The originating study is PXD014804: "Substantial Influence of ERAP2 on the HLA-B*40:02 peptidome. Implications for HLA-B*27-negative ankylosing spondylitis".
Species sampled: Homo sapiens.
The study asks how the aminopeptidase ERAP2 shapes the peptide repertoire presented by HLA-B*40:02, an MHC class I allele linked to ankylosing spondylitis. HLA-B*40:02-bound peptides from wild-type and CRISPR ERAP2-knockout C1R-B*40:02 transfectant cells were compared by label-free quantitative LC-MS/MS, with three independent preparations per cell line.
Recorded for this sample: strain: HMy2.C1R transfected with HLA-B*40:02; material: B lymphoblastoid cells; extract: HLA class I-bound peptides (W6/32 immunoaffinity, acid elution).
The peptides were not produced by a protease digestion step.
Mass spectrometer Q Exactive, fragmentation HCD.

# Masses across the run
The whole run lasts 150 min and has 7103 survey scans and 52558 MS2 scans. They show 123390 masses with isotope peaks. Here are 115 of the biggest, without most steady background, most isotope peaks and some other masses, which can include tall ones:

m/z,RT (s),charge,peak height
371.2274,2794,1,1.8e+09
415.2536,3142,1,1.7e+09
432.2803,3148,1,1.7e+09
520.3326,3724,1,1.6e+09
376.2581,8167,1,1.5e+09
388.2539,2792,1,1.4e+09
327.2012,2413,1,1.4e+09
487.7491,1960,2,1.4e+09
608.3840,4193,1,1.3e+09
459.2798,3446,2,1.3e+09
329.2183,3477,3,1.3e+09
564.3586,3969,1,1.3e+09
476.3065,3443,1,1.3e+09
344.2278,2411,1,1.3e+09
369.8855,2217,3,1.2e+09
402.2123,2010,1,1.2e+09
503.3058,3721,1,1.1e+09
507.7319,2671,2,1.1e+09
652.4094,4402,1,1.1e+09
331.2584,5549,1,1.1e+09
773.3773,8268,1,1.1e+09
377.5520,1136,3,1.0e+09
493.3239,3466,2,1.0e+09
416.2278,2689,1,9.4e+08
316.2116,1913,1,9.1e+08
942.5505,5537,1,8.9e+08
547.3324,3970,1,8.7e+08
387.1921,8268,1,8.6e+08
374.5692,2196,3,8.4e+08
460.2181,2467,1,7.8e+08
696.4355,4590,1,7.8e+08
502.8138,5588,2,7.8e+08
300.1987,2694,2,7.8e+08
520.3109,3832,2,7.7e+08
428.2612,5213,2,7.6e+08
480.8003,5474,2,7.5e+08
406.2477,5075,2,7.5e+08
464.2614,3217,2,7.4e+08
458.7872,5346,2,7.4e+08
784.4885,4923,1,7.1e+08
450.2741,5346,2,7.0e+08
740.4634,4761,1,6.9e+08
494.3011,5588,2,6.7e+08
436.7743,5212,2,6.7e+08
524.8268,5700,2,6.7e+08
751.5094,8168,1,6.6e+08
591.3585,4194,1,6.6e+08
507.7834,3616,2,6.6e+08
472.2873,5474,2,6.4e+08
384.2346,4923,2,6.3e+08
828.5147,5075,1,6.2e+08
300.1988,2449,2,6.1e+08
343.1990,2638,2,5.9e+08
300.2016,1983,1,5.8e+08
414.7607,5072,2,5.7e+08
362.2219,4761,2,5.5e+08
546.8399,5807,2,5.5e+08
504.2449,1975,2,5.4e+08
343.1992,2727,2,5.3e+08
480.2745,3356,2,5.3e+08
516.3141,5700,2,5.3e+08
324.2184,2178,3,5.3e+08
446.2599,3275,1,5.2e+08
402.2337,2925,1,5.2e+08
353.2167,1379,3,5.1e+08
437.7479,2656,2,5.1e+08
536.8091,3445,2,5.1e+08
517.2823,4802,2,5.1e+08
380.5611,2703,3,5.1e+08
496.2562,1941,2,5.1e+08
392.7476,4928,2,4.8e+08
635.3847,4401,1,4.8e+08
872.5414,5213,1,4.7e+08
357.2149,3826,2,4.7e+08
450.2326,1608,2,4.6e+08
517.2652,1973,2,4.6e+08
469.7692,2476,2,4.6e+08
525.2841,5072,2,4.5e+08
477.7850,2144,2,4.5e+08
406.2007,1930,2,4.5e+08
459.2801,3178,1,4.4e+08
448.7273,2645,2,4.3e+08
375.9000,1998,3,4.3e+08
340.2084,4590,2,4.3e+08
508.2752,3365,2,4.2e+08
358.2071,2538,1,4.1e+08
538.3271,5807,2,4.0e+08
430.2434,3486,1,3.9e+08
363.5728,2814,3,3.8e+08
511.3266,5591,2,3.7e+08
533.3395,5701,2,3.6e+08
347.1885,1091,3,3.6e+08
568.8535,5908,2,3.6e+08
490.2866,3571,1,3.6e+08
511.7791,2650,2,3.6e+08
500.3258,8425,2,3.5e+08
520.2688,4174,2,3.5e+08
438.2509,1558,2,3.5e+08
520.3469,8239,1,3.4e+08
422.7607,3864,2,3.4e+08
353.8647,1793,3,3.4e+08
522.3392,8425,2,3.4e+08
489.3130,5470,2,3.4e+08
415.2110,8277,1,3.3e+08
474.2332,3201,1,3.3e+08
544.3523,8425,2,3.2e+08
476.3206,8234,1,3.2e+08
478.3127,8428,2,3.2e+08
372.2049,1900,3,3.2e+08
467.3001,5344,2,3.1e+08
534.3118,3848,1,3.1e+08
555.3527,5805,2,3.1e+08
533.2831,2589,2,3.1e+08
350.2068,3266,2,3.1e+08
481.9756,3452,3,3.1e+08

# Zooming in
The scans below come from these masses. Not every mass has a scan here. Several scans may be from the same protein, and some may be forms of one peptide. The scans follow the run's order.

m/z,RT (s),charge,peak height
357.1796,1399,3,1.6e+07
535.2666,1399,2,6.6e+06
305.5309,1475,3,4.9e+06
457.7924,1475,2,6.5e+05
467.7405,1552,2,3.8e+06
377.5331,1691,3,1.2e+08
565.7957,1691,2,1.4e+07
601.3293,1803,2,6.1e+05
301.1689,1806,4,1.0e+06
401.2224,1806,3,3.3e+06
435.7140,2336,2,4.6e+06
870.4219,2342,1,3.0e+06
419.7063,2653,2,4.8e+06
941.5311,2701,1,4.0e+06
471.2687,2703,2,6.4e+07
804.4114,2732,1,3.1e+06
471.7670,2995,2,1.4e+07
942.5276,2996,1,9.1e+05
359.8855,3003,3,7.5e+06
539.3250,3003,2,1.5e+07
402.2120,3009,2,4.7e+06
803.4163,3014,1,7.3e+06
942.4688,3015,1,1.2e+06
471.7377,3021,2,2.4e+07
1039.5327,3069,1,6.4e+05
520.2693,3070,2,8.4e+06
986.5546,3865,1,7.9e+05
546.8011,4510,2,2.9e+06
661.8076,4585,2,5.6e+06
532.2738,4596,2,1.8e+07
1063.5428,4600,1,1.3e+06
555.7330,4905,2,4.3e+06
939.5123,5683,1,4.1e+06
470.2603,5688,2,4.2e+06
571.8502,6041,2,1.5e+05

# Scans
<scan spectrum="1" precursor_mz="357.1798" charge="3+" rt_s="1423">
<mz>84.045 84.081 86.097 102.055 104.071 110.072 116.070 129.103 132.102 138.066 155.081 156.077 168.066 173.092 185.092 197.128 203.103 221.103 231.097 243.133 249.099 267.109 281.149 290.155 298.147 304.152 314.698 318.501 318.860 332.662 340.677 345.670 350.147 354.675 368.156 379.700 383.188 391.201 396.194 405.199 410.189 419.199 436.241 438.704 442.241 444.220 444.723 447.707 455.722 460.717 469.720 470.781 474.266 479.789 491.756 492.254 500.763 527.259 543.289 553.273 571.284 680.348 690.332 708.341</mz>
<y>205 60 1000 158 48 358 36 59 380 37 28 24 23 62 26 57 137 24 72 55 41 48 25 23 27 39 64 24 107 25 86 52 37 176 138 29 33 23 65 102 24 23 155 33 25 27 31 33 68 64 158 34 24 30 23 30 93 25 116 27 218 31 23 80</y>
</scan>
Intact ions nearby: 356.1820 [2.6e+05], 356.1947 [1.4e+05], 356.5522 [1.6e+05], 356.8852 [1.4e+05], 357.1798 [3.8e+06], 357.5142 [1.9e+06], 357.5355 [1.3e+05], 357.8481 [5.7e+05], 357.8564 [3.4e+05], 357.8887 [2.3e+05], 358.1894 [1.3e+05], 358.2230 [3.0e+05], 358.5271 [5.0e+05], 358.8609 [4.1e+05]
Candidates:
* TEHPRSTEL	99%
Source protein: Protein SCAF11 (SCAF11, Q99590)
Marked peaks: 132.102 (y1); 231.097 (b2); 368.156 (b3); 708.341 (b6); 354.675 (b6++); 405.199 (b7++); 469.720 (b8++); 243.133 (y2-H2O); 350.147 (b3-H2O); 690.332 (b6-H2O); 345.670 (b6-H2O++); 396.194 (b7-H2O++); 460.717 (b8-H2O++); 203.103 (a2); 680.348 (a6); 249.099 (internal EH-H2O); 267.109 (internal EH); 442.241 (internal PRST); 571.284 (internal PRSTE); 84.045 (imm E-H2O); 86.097 (imm L/I); 102.055 (imm E); 110.072 (imm H)

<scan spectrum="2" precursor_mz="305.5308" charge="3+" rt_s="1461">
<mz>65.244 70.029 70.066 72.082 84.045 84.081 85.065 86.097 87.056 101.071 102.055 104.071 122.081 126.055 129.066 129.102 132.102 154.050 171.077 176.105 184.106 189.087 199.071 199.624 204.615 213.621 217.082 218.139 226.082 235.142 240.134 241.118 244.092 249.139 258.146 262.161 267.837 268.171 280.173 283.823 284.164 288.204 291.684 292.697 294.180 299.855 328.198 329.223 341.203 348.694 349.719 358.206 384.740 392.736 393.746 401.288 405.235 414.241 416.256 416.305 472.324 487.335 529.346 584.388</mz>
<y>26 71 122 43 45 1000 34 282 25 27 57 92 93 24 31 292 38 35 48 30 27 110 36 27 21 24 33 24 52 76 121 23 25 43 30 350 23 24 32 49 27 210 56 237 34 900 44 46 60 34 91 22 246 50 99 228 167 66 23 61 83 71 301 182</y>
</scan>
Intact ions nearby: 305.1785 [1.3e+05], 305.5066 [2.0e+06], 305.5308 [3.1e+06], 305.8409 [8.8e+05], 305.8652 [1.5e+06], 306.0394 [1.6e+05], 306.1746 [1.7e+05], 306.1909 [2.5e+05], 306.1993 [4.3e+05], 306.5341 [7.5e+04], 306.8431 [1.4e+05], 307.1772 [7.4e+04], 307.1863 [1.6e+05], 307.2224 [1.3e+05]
Candidates:
* KEKGAIRL	99%
Source protein: Ran-specific GTPase-activating protein (RANBP1, P43487)
Marked peaks: 132.102 (y1); 288.204 (y2); 401.288 (y3); 472.324 (y4); 529.346 (y5); 329.223 (y6++); 393.746 (y7++); 258.146 (b2); 384.740 (y7-H2O++); 240.134 (b2-H2O); 241.118 (b2-NH3); 213.621 (b4-NH3++); 249.139 (b5-NH3++); 299.855 (precursor-NH3+++); 84.045 (imm E-H2O); 84.081 (imm K-NH3); 86.097 (imm L/I); 102.055 (imm E)

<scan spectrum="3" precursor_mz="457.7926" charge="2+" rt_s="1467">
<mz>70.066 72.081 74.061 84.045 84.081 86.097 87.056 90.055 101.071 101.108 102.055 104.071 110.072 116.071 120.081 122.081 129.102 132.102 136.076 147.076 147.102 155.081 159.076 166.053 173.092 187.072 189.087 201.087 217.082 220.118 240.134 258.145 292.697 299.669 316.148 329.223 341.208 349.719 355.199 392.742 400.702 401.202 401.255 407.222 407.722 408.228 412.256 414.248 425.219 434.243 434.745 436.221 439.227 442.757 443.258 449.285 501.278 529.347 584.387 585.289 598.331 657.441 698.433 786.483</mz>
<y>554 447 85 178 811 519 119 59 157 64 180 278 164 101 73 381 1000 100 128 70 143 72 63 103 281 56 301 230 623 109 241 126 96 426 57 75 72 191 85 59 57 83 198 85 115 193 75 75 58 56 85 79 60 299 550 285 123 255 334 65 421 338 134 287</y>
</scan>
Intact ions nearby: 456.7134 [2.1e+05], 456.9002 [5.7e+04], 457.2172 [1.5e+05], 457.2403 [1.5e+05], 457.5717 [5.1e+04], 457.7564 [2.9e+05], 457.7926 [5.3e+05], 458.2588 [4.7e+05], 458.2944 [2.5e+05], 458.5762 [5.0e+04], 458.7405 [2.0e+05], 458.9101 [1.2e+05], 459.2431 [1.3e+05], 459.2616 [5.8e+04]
The same neutral mass as scan 2, at another charge and at about the same time. Shared peaks include that scan's b2, y1, y5 and y6++.
Candidates:
* KEKGAIRL	90%
* KERQKLL	5%
The evidence is split between these peptides.
Source protein: Ran-specific GTPase-activating protein (RANBP1, P43487)
Marked peaks for the first candidate: 132.102 (y1); 529.347 (y5); 657.441 (y6); 329.223 (y6++); 786.483 (y7); 258.145 (b2); 443.258 (b4); 240.134 (b2-H2O); 101.108 (a1); 449.285 (precursor-NH3++); 84.045 (imm E-H2O); 84.081 (imm K-NH3); 86.097 (imm L/I); 102.055 (imm E)

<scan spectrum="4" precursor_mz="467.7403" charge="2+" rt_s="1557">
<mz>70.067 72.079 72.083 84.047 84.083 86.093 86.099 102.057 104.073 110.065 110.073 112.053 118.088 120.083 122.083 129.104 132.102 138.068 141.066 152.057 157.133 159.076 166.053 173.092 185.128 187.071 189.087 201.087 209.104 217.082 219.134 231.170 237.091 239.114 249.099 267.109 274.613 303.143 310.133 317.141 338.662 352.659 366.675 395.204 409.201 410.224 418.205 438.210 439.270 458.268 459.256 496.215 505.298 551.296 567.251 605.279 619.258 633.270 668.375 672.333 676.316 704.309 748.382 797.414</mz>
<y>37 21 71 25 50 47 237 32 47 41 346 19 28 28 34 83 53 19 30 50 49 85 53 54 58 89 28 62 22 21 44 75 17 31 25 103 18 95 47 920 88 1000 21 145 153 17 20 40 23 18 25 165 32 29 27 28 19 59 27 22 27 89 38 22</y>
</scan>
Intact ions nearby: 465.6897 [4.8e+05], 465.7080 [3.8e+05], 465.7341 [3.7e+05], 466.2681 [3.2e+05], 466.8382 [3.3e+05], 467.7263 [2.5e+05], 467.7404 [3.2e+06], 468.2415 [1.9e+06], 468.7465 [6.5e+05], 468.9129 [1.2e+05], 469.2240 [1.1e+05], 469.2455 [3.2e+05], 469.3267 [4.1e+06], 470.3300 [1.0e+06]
Candidates:
* HESAAHAIV	99%
Source protein: Nucleolysin TIAR (TIAL1, Q01085) (or a close relative)
Marked peaks: 118.088 (y1); 231.170 (y2); 439.270 (y4); 668.375 (y7); 797.414 (y8); 267.109 (b2); 496.215 (b5); 633.270 (b6); 317.141 (b6++); 704.309 (b7); 352.659 (b7++); 409.201 (b8++); 249.099 (b2-H2O); 239.114 (a2); 605.279 (a6); 676.316 (a7); 141.066 (internal SA-H2O); 157.133 (internal AI-CO); 159.076 (internal SA); 185.128 (internal AI); 189.087 (internal ES-CO); 209.104 (internal AH); 217.082 (internal ES); 110.073 (imm H)

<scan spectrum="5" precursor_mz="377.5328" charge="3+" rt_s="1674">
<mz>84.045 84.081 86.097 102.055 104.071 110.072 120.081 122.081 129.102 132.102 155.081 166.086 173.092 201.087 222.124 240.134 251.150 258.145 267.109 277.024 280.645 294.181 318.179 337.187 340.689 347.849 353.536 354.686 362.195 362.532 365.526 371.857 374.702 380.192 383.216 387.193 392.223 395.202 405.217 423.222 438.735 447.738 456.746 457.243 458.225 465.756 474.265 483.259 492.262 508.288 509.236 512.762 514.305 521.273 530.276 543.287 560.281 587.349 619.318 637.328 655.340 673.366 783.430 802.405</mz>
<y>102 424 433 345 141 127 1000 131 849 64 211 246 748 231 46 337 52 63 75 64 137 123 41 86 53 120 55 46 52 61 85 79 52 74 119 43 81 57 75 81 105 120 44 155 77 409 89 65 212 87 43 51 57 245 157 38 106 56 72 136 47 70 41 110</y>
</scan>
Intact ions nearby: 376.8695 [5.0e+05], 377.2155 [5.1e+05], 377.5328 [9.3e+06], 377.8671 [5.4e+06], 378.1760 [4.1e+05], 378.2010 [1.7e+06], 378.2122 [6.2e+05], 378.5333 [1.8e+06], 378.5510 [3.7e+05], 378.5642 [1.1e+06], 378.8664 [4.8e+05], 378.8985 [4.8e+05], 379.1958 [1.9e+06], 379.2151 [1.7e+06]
Candidates:
* AEKELHEKF	99%
Source protein: Septin-11 (SEPTIN11, Q9NVA2) (or a close relative)
Marked peaks: 166.086 (y1); 294.181 (y2); 423.222 (y3); 560.281 (y4); 280.645 (y4++); 673.366 (y5); 337.187 (y5++); 802.405 (y6); 465.756 (y7++); 530.276 (y8++); 201.087 (b2); 458.225 (b4); 354.686 (b6++); 483.259 (b8++); 405.217 (y3-H2O); 456.746 (y7-H2O++); 457.243 (y7-NH3++); 521.273 (y8-H2O++); 173.092 (a2); 371.857 (precursor-NH3+++); 240.134 (internal EK-H2O); 251.150 (internal LH); 258.145 (internal EK); 267.109 (internal HE); 380.192 (internal ELH); 395.202 (internal HEK); 508.288 (internal KELH); 509.236 (internal ELHE); 84.045 (imm E-H2O); 84.081 (imm K-NH3); 86.097 (imm L/I); 102.055 (imm E); 110.072 (imm H); 120.081 (imm F)

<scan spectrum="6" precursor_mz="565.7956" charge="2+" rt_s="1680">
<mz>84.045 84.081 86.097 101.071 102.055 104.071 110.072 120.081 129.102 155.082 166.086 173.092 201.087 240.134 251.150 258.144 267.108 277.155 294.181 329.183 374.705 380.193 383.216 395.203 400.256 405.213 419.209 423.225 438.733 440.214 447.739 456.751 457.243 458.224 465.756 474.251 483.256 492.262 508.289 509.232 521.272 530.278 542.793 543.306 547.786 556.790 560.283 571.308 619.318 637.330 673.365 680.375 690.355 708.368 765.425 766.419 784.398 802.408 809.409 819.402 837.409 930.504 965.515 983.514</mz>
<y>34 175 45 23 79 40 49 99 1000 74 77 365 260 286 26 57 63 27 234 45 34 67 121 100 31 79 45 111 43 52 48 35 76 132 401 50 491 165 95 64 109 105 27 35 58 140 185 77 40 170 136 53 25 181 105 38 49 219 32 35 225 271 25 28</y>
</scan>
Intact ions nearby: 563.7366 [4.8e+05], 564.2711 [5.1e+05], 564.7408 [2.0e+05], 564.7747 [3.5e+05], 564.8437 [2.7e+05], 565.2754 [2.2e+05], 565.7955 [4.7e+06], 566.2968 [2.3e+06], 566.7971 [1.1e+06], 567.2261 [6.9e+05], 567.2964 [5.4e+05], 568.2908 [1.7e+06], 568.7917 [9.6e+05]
The same neutral mass as scan 5, at another charge and at about the same time. Recurring here: that scan's y1, y2, y3, y4, y5, y6, y7++ and y8++.
Candidates:
* AEKELHEKF	99%
Source protein: Septin-11 (SEPTIN11, Q9NVA2) (or a close relative)
Marked peaks: 166.086 (y1); 294.181 (y2); 423.225 (y3); 560.283 (y4); 673.365 (y5); 802.408 (y6); 930.504 (y7); 465.756 (y7++); 530.278 (y8++); 201.087 (b2); 329.183 (b3); 458.224 (b4); 571.308 (b5); 708.368 (b6); 837.409 (b7); 419.209 (b7++); 483.256 (b8++); 277.155 (y2-NH3); 405.213 (y3-H2O); 784.398 (y6-H2O); 456.751 (y7-H2O++); 457.243 (y7-NH3++); 521.272 (y8-H2O++); 440.214 (b4-H2O); 690.355 (b6-H2O); 819.402 (b7-H2O); 474.251 (b8-H2O++); 173.092 (a2); 680.375 (a6); 556.790 (precursor-H2O++); 240.134 (internal EK-H2O); 251.150 (internal LH); 258.144 (internal EK); 267.108 (internal HE); 380.193 (internal ELH); 395.203 (internal HEK); 508.289 (internal KELH); 509.232 (internal ELHE); 84.045 (imm E-H2O); 84.081 (imm K-NH3); 86.097 (imm L/I); 102.055 (imm E); 110.072 (imm H); 120.081 (imm F)

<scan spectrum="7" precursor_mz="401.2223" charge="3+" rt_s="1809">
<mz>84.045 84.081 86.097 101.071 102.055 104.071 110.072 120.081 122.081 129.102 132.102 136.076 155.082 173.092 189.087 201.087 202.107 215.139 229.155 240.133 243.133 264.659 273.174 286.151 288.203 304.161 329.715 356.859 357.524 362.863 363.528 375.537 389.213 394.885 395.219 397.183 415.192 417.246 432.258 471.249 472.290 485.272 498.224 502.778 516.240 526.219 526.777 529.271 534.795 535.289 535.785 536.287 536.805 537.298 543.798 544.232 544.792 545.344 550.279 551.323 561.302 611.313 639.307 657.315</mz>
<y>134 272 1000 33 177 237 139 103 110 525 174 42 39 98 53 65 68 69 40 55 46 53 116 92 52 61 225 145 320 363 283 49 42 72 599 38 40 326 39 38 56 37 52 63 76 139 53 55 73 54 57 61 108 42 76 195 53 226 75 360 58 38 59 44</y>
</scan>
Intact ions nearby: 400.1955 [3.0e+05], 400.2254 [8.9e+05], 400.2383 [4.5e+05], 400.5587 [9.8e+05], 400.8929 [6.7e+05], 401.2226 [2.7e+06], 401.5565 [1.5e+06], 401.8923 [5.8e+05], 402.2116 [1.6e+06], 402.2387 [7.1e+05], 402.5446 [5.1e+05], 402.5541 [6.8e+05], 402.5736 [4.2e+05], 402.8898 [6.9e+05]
Candidates:
* EEREIKERI	99%
Source protein: Putative protein FAM10A5 (ST13P5, Q8NFI4) (or a close relative)
Marked peaks: 132.102 (y1); 288.203 (y2); 417.246 (y3); 545.344 (y4); 273.174 (y4++); 329.715 (y5++); 472.290 (y7++); 536.805 (y8++); 415.192 (b3); 544.232 (b4); 657.315 (b5); 535.785 (b8++); 264.659 (y4-NH3++); 397.183 (b3-H2O); 526.219 (b4-H2O); 639.307 (b5-H2O); 526.777 (b8-H2O++); 102.055 (a1); 516.240 (a4); 395.219 (precursor-H2O+++); 215.139 (internal EI-CO); 243.133 (internal EI); 286.151 (internal ER); 84.045 (imm E-H2O); 84.081 (imm K-NH3); 86.097 (imm L/I); 536.287 (b8++ M+1)

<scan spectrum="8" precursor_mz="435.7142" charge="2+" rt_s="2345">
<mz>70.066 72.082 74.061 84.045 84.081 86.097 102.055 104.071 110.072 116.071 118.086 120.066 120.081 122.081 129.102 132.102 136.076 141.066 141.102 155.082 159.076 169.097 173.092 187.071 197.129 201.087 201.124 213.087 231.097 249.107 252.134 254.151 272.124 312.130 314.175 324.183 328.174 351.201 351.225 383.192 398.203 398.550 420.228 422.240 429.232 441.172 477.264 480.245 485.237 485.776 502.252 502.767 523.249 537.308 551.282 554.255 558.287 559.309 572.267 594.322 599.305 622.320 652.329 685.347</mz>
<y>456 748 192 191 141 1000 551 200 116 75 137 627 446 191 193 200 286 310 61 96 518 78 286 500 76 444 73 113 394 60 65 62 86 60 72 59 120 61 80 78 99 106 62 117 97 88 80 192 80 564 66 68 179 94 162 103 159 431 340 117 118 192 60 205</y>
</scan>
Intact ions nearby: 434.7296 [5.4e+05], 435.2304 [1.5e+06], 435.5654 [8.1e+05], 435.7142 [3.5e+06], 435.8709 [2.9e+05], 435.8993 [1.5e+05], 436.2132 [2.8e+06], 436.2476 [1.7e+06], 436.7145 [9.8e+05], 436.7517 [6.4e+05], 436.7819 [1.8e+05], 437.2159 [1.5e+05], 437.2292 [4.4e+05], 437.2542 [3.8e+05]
Candidates:
* AEAPPGVET	99%
Source protein: IST1 homolog (IST1, P53990)
Marked peaks: 120.066 (y1); 249.107 (y2); 502.252 (y5); 599.305 (y6); 201.087 (b2); 272.124 (b3); 523.249 (b6); 622.320 (b7); 102.055 (y1-H2O); 231.097 (y2-H2O); 652.329 (y7-H2O); 173.092 (a2); 594.322 (a7); 252.134 (internal PPG); 254.151 (internal PGV); 351.201 (internal PPGV); 383.192 (internal PGVE); 480.245 (internal PPGVE); 70.066 (imm P); 72.082 (imm V); 74.061 (imm T); 84.045 (imm E-H2O)

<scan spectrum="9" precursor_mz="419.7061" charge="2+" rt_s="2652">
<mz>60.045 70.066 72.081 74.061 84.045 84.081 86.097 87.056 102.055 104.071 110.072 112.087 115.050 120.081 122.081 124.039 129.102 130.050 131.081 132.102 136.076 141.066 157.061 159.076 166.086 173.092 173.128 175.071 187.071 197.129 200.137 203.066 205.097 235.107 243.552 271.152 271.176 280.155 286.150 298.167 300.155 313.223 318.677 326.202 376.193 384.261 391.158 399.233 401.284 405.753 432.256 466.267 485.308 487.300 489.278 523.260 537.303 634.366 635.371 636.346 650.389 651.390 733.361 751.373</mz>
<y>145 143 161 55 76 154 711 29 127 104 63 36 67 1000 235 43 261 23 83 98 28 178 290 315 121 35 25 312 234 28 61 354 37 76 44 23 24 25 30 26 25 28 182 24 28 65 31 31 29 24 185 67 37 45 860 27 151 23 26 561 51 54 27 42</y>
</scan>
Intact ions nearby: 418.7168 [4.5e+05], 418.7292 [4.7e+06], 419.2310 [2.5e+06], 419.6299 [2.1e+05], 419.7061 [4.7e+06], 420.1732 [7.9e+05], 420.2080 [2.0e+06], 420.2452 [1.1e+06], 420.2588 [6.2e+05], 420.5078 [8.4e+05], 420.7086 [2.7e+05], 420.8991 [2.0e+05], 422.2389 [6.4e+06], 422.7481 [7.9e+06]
Candidates:
* SDFGGRSL	99%
Source protein: Replication protein A 70 kDa DNA-binding subunit (RPA1, P27694)
Marked peaks: 132.102 (y1); 432.256 (y4); 489.278 (y5); 636.346 (y6); 318.677 (y6++); 751.373 (y7); 376.193 (y7++); 203.066 (b2); 733.361 (y7-H2O); 60.045 (a1); 175.071 (a2); 87.056 (internal GG-CO); 115.050 (internal GG); 205.097 (internal FG); 271.152 (internal GGR); 86.097 (imm L/I); 112.087 (imm R-NH3); 120.081 (imm F)
Probable co-eluting peptide: GEIAKATF (2+), giving 166.086 (y1); 187.071 (b2); 300.155 (b3); 466.267 (y4); 537.303 (y5); 650.389 (y6)

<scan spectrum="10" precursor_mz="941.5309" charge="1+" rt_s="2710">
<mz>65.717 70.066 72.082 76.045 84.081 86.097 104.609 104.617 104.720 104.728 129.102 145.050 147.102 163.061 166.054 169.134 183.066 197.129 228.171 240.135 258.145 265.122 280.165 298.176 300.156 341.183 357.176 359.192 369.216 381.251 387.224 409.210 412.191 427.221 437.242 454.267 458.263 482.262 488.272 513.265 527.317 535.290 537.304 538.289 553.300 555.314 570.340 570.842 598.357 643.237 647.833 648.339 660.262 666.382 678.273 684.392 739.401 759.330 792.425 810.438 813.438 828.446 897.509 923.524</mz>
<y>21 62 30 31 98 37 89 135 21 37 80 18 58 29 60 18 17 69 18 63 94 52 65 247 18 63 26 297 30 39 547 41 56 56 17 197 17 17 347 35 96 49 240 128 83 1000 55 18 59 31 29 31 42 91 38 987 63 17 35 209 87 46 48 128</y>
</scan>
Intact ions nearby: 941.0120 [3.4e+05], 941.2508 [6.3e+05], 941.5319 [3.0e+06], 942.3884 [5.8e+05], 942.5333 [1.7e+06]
Candidates:
* KEPVTPSAL	99%
Source protein: Aurora kinase B (AURKB, Q96GD4)
Marked peaks: 387.224 (y4); 488.272 (y5); 684.392 (y7); 813.438 (y8); 258.145 (b2); 454.267 (b4); 555.314 (b5); 739.401 (b7); 810.438 (b8); 369.216 (y4-H2O); 666.382 (y7-H2O); 437.242 (b4-NH3); 537.304 (b5-H2O); 538.289 (b5-NH3); 792.425 (b8-H2O); 527.317 (a5); 923.524 (precursor-H2O); 169.134 (internal PV-CO); 197.129 (internal PV); 280.165 (internal PVT-H2O); 298.176 (internal PVT); 357.176 (internal TPSA); 427.221 (internal EPVT); 482.262 (internal PVTPS); 553.300 (internal PVTPSA); 70.066 (imm P); 72.082 (imm V); 84.081 (imm K-NH3); 86.097 (imm L/I)

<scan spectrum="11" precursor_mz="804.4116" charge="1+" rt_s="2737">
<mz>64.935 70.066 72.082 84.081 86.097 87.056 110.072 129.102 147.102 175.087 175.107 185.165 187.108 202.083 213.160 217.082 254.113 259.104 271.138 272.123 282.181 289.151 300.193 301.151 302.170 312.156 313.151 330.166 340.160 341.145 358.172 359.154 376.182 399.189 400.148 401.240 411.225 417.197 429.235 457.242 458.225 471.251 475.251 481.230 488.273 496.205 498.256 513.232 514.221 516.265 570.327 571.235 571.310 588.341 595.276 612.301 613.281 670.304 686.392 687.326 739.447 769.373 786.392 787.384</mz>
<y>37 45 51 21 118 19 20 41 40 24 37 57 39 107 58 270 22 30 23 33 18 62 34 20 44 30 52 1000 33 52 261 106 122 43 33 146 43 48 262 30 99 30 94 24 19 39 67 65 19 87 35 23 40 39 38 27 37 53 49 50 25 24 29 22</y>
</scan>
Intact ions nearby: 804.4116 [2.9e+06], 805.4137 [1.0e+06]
Candidates:
* SELVSNGV	99%
Source protein: Septin-11 (SEPTIN11, Q9NVA2) (or a close relative)
Marked peaks: 175.107 (y2); 289.151 (y3); 376.182 (y4); 475.251 (y5); 588.341 (y6); 217.082 (b2); 330.166 (b3); 429.235 (b4); 516.265 (b5); 687.326 (b7); 271.138 (y3-H2O); 358.172 (y4-H2O); 359.154 (y4-NH3); 457.242 (y5-H2O); 458.225 (y5-NH3); 570.327 (y6-H2O); 571.310 (y6-NH3); 411.225 (b4-H2O); 498.256 (b5-H2O); 612.301 (b6-H2O); 613.281 (b6-NH3); 670.304 (b7-NH3); 302.170 (a3); 401.240 (a4); 488.273 (a5); 786.392 (precursor-H2O); 787.384 (precursor-NH3); 185.165 (internal LV-CO); 187.108 (internal VS); 202.083 (internal SN); 213.160 (internal LV); 259.104 (internal SNG); 282.181 (internal LVS-H2O); 300.193 (internal LVS); 301.151 (internal VSN); 72.082 (imm V); 86.097 (imm L/I); 87.056 (imm N)

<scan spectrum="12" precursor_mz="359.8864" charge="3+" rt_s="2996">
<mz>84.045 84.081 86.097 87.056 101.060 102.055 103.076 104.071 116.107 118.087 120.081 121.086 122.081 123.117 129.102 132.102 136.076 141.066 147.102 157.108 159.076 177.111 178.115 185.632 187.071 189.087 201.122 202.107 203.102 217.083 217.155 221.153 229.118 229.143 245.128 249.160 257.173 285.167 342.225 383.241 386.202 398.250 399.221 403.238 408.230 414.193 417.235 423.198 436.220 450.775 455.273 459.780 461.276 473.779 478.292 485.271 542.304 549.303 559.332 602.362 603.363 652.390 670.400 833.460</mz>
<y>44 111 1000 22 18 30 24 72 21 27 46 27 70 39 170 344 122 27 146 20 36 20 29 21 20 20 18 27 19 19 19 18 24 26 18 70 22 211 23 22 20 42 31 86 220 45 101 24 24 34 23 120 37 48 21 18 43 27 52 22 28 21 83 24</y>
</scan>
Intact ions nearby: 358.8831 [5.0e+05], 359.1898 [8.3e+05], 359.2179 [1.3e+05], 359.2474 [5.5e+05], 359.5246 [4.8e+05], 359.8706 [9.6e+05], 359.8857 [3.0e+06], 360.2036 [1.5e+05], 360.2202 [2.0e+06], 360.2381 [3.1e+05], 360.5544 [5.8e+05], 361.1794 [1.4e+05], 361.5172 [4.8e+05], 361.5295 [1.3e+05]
Candidates:
* RQLGSKYIL	99%
Source protein: 3-hydroxy-3-methylglutaryl-coenzyme A reductase (HMGCR, P04035)
Marked peaks: 132.102 (y1); 461.276 (y8++); 285.167 (b2); 398.250 (b3); 455.273 (b4); 542.304 (b5); 670.400 (b6); 833.460 (b7); 417.235 (b7++); 473.779 (b8++); 652.390 (b6-H2O); 408.230 (b7-H2O++); 257.173 (a2); 386.202 (internal QLGS); 436.220 (internal GSKY); 84.045 (imm Q-NH3); 84.081 (imm K-NH3); 86.097 (imm L/I); 136.076 (imm Y)

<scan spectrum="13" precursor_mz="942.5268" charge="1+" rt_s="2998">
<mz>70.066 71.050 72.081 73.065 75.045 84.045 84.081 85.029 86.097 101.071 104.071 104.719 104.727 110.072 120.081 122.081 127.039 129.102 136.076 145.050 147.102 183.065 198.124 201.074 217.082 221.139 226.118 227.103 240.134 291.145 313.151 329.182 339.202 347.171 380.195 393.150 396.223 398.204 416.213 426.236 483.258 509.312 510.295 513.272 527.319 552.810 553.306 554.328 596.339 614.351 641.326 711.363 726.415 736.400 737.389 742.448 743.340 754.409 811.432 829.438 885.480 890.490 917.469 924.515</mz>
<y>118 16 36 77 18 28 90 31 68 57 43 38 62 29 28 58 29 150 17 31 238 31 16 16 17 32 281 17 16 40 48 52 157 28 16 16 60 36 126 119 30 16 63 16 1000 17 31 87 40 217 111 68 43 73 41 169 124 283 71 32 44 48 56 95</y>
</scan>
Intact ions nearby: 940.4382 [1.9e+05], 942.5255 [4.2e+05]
Candidates:
* AEKSPQLGL	99%
Source protein: WD repeat-containing protein WRAP73 (WRAP73, Q9P2S5)
Marked peaks: 527.319 (y5); 614.351 (y6); 742.448 (y7); 329.182 (b3); 416.213 (b4); 513.272 (b5); 641.326 (b6); 754.409 (b7); 811.432 (b8); 510.295 (y5-NH3); 596.339 (y6-H2O); 398.204 (b4-H2O); 736.400 (b7-H2O); 737.389 (b7-NH3); 726.415 (a7); 924.515 (precursor-H2O); 198.124 (internal PQ-CO); 226.118 (internal PQ); 313.151 (internal SPQ); 339.202 (internal PQL); 396.223 (internal PQLG); 426.236 (internal SPQL); 70.066 (imm P); 84.045 (imm E-H2O); 84.081 (imm K-NH3); 86.097 (imm L/I); 101.071 (imm Q)

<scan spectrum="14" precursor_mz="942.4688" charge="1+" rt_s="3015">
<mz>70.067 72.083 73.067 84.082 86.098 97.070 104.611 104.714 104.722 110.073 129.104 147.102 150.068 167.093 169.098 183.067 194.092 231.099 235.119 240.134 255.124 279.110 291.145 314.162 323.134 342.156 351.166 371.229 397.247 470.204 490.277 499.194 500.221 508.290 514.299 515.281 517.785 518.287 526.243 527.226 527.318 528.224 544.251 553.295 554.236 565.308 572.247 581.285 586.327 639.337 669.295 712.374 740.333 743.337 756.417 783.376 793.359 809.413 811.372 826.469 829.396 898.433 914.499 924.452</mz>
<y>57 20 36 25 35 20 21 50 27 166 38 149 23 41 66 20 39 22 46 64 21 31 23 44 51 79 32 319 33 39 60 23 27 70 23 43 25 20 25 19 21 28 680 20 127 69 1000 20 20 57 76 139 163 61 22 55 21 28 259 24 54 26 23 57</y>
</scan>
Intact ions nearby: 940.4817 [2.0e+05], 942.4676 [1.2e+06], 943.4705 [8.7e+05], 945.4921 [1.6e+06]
Candidates:
* TEFGHPAAI	99%
Source protein: WD repeat-containing protein WRAP73 (WRAP73, Q9P2S5)
Marked peaks: 371.229 (y4); 508.290 (y5); 565.308 (y6); 712.374 (y7); 231.099 (b2); 572.247 (b5); 669.295 (b6); 740.333 (b7); 811.372 (b8); 554.236 (b5-H2O); 793.359 (b8-H2O); 544.251 (a5); 783.376 (a8); 924.452 (precursor-H2O); 169.098 (internal PA); 235.119 (internal HP); 240.134 (internal PAA); 342.156 (internal FGH); 70.067 (imm P); 86.098 (imm L/I); 110.073 (imm H)

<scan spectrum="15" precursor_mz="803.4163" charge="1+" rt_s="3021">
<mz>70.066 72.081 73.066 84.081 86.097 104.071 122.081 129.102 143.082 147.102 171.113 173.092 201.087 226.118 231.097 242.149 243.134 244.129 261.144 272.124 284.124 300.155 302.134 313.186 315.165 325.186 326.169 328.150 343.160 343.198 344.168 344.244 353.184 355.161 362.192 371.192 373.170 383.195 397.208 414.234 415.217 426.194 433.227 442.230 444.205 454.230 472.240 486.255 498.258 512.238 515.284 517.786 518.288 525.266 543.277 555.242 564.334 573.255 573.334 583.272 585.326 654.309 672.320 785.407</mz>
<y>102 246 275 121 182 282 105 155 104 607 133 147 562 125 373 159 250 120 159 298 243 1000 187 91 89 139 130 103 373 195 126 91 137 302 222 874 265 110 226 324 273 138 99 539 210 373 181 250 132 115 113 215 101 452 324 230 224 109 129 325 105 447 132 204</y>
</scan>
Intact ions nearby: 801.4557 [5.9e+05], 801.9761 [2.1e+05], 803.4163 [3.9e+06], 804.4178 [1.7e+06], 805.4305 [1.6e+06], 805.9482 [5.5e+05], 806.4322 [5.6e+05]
Candidates:
* AEVAATEI	98%
Source protein: Heterogeneous nuclear ribonucleoprotein M (HNRNPM, P52272)
Marked peaks: 261.144 (y2); 362.192 (y3); 433.227 (y4); 201.087 (b2); 300.155 (b3); 371.192 (b4); 442.230 (b5); 543.277 (b6); 672.320 (b7); 243.134 (y2-H2O); 415.217 (y4-H2O); 486.255 (y5-H2O); 585.326 (y6-H2O); 353.184 (b4-H2O); 525.266 (b6-H2O); 654.309 (b7-H2O); 173.092 (a2); 343.198 (a4); 414.234 (a5); 515.284 (a6); 785.407 (precursor-H2O); 143.082 (internal AA); 171.113 (internal VA); 226.118 (internal AAT-H2O); 231.097 (internal TE); 242.149 (internal VAA); 244.129 (internal AAT); 284.124 (internal ATE-H2O); 302.134 (internal ATE); 373.170 (internal AATE); 72.081 (imm V); 86.097 (imm L/I)

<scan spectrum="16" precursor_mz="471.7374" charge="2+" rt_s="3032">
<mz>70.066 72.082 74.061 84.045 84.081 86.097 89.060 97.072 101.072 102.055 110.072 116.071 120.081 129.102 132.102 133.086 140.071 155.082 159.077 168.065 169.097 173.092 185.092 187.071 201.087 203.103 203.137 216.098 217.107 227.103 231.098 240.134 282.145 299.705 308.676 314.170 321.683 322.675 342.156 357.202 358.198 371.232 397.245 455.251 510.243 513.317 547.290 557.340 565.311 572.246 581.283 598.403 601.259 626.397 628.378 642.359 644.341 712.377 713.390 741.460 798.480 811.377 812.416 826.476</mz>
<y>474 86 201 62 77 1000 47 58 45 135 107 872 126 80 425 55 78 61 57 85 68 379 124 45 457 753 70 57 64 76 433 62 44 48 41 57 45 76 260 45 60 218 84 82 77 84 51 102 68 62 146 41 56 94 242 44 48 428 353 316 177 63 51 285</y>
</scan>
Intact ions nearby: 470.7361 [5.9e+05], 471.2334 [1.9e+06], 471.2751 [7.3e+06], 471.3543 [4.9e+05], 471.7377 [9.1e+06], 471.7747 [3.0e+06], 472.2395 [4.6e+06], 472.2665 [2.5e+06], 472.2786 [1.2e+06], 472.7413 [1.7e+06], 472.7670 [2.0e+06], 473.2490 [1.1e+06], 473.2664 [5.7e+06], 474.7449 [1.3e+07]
Same neutral mass as scan 14, at another charge and at about the same time. Shared peaks include that scan's b2, b5, b8, y4, y6 and y7.
Candidates:
* TEFGHPAAI	99%
Source protein: WD repeat-containing protein WRAP73 (WRAP73, Q9P2S5)
Marked peaks: 132.102 (y1); 203.137 (y2); 371.232 (y4); 565.311 (y6); 712.377 (y7); 231.098 (b2); 572.246 (b5); 811.377 (b8); 74.061 (a1); 203.103 (a2); 169.097 (internal PA); 240.134 (internal PAA); 342.156 (internal FGH); 70.066 (imm P); 84.045 (imm E-H2O); 86.097 (imm L/I); 102.055 (imm E); 110.072 (imm H); 120.081 (imm F)

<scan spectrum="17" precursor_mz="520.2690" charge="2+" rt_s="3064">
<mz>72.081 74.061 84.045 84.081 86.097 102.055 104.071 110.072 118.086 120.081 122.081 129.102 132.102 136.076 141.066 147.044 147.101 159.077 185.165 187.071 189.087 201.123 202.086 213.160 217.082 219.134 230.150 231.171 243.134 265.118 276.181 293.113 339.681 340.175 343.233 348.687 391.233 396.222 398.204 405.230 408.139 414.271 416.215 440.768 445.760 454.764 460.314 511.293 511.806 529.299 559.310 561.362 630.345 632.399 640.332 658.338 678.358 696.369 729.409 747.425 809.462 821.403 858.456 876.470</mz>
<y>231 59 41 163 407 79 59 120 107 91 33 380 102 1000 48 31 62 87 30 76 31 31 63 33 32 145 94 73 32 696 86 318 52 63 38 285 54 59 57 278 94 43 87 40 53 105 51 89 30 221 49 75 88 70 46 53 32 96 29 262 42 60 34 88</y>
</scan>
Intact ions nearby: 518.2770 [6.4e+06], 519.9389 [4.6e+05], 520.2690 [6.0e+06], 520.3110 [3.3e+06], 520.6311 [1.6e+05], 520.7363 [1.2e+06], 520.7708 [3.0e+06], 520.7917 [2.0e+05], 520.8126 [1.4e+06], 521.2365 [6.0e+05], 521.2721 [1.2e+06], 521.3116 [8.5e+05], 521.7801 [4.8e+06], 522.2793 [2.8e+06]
Candidates:
* YEDATKITV	99%
Source protein: Replication protein A 70 kDa DNA-binding subunit (RPA1, P27694)
Marked peaks: 118.086 (y1); 219.134 (y2); 460.314 (y4); 561.362 (y5); 632.399 (y6); 747.425 (y7); 876.470 (y8); 293.113 (b2); 408.139 (b3); 821.403 (b7); 201.123 (y2-H2O); 729.409 (y7-H2O); 858.456 (y8-H2O); 265.118 (a2); 159.077 (internal DA-CO); 187.071 (internal DA); 230.150 (internal TK); 343.233 (internal TKI); 414.271 (internal ATKI); 416.215 (internal DATK); 72.081 (imm V); 74.061 (imm T); 84.045 (imm E-H2O); 84.081 (imm K-NH3); 86.097 (imm L/I); 102.055 (imm E); 136.076 (imm Y)

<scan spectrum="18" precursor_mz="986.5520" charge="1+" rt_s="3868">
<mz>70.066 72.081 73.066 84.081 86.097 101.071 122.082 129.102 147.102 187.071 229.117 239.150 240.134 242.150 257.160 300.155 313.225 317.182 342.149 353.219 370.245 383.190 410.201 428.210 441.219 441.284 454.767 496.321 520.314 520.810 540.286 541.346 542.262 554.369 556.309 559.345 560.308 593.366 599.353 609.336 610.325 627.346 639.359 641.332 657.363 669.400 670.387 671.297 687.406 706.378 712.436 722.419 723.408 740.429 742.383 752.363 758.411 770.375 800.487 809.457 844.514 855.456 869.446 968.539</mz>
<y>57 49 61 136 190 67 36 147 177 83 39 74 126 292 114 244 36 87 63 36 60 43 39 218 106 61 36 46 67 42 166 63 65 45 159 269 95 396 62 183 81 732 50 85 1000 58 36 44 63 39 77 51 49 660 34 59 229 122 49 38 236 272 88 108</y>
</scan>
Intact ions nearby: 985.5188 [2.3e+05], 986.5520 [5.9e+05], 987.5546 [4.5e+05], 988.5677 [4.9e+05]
Candidates:
* GELQKAIDL	99%
Source protein: Putative protein FAM10A5 (ST13P5, Q8NFI4) (or a close relative)
Marked peaks: 559.345 (y5); 687.406 (y6); 800.487 (y7); 187.071 (b2); 300.155 (b3); 428.210 (b4); 556.309 (b5); 627.346 (b6); 740.429 (b7); 855.456 (b8); 410.201 (b4-H2O); 609.336 (b6-H2O); 610.325 (b6-NH3); 722.419 (b7-H2O); 723.408 (b7-NH3); 599.353 (a6); 712.436 (a7); 968.539 (precursor-H2O); 242.150 (internal LQ); 257.160 (internal QK); 313.225 (internal KAI); 370.245 (internal LQK); 441.284 (internal LQKA); 84.081 (imm K-NH3); 86.097 (imm L/I); 101.071 (imm Q)
Probable co-eluting peptide: VETPPM(+15.99)VVV (1+), giving 229.117 (b2); 560.308 (y5); 657.363 (y6); 758.411 (y7); 770.375 (b7); 869.446 (b8)

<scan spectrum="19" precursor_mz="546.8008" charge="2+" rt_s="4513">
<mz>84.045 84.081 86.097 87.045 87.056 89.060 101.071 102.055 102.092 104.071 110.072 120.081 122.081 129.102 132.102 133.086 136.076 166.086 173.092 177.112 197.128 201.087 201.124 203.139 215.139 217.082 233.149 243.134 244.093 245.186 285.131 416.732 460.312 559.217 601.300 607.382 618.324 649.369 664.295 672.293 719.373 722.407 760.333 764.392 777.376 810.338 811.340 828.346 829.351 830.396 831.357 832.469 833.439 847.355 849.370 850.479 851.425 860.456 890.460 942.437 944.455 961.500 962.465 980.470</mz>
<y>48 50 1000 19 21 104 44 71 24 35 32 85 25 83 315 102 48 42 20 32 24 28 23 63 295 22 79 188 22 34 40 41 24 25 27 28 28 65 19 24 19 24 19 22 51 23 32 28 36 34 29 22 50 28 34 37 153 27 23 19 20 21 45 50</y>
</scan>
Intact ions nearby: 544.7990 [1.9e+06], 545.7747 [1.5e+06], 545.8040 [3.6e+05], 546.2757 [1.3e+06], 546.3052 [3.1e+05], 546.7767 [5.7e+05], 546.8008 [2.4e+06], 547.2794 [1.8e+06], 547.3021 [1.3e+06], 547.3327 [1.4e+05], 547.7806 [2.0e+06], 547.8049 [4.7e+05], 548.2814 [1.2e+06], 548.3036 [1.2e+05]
Candidates:
* LEQDFKVTL	99%
Source protein: MHC class II regulatory factor RFX1 (RFX1, P22670)
Marked peaks: 132.102 (y1); 233.149 (y2); 460.312 (y4); 607.382 (y5); 722.407 (y6); 850.479 (y7); 243.134 (b2); 860.456 (b7); 961.500 (b8); 833.439 (y7-NH3); 416.732 (y7-H2O++); 215.139 (a2); 201.124 (internal VT); 244.093 (internal QD); 84.045 (imm E-H2O); 84.081 (imm K-NH3); 86.097 (imm L/I); 101.071 (imm Q); 102.055 (imm E); 120.081 (imm F)

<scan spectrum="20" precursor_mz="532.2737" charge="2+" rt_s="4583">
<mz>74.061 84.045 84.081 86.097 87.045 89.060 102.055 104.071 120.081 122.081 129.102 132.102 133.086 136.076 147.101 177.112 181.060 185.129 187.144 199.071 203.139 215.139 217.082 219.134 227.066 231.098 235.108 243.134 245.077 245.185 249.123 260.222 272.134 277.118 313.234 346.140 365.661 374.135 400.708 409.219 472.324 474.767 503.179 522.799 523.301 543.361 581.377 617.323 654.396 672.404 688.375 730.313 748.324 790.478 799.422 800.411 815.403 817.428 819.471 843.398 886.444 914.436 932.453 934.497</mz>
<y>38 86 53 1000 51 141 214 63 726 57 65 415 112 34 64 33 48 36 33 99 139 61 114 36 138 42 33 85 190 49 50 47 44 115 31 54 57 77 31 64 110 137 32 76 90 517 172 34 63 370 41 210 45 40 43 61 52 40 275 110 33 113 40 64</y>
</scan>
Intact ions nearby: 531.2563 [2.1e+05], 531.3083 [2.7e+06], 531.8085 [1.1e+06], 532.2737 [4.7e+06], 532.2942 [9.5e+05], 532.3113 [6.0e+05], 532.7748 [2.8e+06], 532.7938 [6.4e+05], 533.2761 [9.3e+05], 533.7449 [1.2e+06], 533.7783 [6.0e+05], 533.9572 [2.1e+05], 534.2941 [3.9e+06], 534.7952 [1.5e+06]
Candidates:
* EDFEARIAL	99%
Source protein: NADH dehydrogenase [ubiquinone] 1 alpha subcomplex subunit 13 (NDUFA13, Q9P0J0)
Marked peaks: 132.102 (y1); 203.139 (y2); 472.324 (y4); 543.361 (y5); 672.404 (y6); 819.471 (y7); 934.497 (y8); 245.077 (b2); 748.324 (b6); 932.453 (b8); 185.129 (y2-H2O); 654.396 (y6-H2O); 227.066 (b2-H2O); 374.135 (b3-H2O); 503.179 (b4-H2O); 730.313 (b6-H2O); 365.661 (b6-H2O++); 843.398 (b7-H2O); 914.436 (b8-H2O); 102.055 (a1); 217.082 (a2); 249.123 (internal FE-CO); 277.118 (internal FE); 84.045 (imm E-H2O); 86.097 (imm L/I); 120.081 (imm F)

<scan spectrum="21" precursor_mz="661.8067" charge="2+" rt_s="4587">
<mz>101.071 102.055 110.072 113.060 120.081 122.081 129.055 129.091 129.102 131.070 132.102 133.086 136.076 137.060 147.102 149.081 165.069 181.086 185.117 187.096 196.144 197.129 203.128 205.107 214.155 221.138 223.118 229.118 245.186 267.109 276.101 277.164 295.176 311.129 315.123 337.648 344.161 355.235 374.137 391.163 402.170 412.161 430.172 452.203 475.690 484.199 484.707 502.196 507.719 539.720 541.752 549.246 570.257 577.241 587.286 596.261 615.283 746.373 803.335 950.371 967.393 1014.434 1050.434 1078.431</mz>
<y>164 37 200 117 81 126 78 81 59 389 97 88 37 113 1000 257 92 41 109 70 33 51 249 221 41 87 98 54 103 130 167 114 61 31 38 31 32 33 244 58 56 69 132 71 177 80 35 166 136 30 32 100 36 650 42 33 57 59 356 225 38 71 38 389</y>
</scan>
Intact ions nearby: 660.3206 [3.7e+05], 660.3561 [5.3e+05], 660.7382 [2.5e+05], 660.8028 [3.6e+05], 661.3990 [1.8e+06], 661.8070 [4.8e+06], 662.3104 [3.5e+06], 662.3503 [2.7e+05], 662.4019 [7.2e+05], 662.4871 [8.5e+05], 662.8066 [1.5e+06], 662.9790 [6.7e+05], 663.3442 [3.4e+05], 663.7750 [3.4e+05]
Candidates:
* HEYFPEM(+15.99)QIL	99%
Source protein: 3-hydroxy-3-methylglutaryl-coenzyme A reductase (HMGCR, P04035)
Marked peaks: 132.102 (y1); 245.186 (y2); 746.373 (y6); 267.109 (b2); 430.172 (b3); 577.241 (b4); 337.648 (b5++); 803.335 (b6); 402.170 (b6++); 950.371 (b7); 475.690 (b7++); 1078.431 (b8); 539.720 (b8++); 596.261 (b9++); 355.235 (y3-H2O); 412.161 (b3-H2O); 1014.434 (b8-CH4SO); 549.246 (a4); 1050.434 (a8); 374.137 (internal PEM(+15.99)); 502.196 (internal PEM(+15.99)Q); 615.283 (internal PEM(+15.99)QI); 101.071 (imm Q); 102.055 (imm E); 110.072 (imm H); 120.081 (imm F); 136.076 (imm Y)

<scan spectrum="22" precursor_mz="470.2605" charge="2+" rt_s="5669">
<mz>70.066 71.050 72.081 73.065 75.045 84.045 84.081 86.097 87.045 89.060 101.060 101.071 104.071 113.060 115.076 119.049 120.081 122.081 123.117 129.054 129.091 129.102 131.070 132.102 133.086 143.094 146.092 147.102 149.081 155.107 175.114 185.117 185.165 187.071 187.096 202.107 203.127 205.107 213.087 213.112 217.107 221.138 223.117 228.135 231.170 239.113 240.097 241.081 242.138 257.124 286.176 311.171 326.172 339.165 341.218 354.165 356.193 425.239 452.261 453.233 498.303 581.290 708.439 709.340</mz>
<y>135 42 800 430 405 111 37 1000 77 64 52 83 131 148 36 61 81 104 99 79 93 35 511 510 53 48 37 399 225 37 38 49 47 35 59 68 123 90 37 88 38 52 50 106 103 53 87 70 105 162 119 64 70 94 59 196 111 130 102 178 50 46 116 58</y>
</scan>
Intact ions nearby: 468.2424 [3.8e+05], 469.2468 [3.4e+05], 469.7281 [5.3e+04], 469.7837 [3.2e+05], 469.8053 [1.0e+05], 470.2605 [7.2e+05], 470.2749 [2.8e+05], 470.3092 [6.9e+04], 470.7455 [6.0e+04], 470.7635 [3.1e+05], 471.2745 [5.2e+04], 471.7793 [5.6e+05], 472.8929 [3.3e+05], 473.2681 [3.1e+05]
Candidates:
* (-17.03)-QELVQQVL	99%
Source protein: AP-2 complex subunit beta (AP2B1, P63010) (or a close relative)
Marked peaks: 132.102 (y1); 231.170 (y2); 241.081 (b2); 354.165 (b3); 453.233 (b4); 581.290 (b5); 341.218 (y3-H2O); 84.045 (a1); 213.087 (a2); 326.172 (a3); 425.239 (a4); 356.193 (internal VQQ); 72.081 (imm V); 86.097 (imm L/I); 101.071 (imm Q)

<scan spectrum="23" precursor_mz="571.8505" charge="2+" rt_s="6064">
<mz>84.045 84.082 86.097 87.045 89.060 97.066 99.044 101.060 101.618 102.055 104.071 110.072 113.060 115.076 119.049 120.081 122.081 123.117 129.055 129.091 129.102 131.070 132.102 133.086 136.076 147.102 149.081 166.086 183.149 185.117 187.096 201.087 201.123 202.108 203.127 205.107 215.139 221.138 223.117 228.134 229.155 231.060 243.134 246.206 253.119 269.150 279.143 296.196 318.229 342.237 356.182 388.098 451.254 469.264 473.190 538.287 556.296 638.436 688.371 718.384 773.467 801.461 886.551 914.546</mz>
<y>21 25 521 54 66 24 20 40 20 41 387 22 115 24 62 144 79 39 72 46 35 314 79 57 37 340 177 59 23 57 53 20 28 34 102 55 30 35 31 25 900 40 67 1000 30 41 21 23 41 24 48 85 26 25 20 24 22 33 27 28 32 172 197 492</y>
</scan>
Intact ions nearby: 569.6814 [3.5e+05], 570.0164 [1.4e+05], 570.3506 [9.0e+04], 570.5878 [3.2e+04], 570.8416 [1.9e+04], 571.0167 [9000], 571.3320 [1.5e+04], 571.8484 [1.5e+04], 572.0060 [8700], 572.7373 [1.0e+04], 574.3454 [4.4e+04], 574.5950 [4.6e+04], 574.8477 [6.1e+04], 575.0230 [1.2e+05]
Candidates:
* FEARIALLPL	80%
Source protein: NADH dehydrogenase [ubiquinone] 1 alpha subcomplex subunit 13 (NDUFA13, Q9P0J0), if the peptide is right
Marked peaks: 132.102 (y1); 229.155 (y2); 342.237 (y3); 688.371 (b6); 801.461 (b7); 914.546 (b8); 773.467 (a7); 886.551 (a8); 84.045 (imm E-H2O); 86.097 (imm L/I); 102.055 (imm E); 120.081 (imm F)

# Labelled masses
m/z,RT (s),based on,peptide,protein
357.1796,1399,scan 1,TEHPRSTEL,SCAF11
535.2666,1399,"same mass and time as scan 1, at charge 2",TEHPRSTEL,SCAF11
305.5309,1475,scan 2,KEKGAIRL,RANBP1
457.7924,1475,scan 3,KEKGAIRL,RANBP1
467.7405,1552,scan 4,HESAAHAIV,TIAL1 (or a close relative)
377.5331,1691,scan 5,AEKELHEKF,SEPTIN11 (or a close relative)
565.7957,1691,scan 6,AEKELHEKF,SEPTIN11 (or a close relative)
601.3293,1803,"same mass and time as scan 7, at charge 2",EEREIKERI,ST13P5 (or a close relative)
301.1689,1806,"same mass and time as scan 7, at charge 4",EEREIKERI,ST13P5 (or a close relative)
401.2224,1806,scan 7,EEREIKERI,ST13P5 (or a close relative)
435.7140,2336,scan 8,AEAPPGVET,IST1
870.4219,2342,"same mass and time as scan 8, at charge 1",AEAPPGVET,IST1
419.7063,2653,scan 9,SDFGGRSL,RPA1
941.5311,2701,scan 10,KEPVTPSAL,AURKB
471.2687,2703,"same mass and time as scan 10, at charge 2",KEPVTPSAL,AURKB
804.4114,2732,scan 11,SELVSNGV,SEPTIN11 (or a close relative)
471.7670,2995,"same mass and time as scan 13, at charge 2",AEKSPQLGL,WRAP73
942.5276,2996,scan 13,AEKSPQLGL,WRAP73
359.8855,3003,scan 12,RQLGSKYIL,HMGCR
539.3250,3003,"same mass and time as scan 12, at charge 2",RQLGSKYIL,HMGCR
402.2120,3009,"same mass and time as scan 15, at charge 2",AEVAATEI,HNRNPM
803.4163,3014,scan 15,AEVAATEI,HNRNPM
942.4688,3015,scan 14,TEFGHPAAI,WRAP73
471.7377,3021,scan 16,TEFGHPAAI,WRAP73
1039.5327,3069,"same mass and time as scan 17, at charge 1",YEDATKITV,RPA1
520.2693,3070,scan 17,YEDATKITV,RPA1
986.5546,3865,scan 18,GELQKAIDL,ST13P5 (or a close relative)
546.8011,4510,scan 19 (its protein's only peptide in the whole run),LEQDFKVTL,RFX1 (rests on one peptide)
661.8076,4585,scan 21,HEYFPEM(+15.99)QIL,HMGCR
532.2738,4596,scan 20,EDFEARIAL,NDUFA13
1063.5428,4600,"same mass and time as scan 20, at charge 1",EDFEARIAL,NDUFA13
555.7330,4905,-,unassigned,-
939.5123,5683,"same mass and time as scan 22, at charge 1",(-17.03)-QELVQQVL,AP2B1 (or a close relative)
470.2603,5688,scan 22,(-17.03)-QELVQQVL,AP2B1 (or a close relative)
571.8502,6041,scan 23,FEARIALLPL (uncertain),"NDUFA13, if the peptide is right"

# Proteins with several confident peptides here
- Scans 5, 6 and 11: 2 peptides of Septin-11 (SEPTIN11, Q9NVA2). These scans cover residues 202-209 and 359-367 of its 429 residues. Each could also come from a close relative.
- Scans 7 and 18: 2 peptides of Putative protein FAM10A5 (ST13P5, Q8NFI4). These scans cover residues 128-136 and 243-251 of its 369 residues. Each could also come from a close relative.
- Scans 9 and 17: 2 peptides of Replication protein A 70 kDa DNA-binding subunit (RPA1, P27694). These scans cover residues 326-334 and 384-391 of its 616 residues.
- Scans 12 and 21: 2 peptides of 3-hydroxy-3-methylglutaryl-coenzyme A reductase (HMGCR, P04035). These scans cover residues 84-92 and 672-681 of its 888 residues.
- Scans 13, 14 and 16: 2 peptides of WD repeat-containing protein WRAP73 (WRAP73, Q9P2S5). These scans cover residues 259-267 and 278-286 of its 460 residues.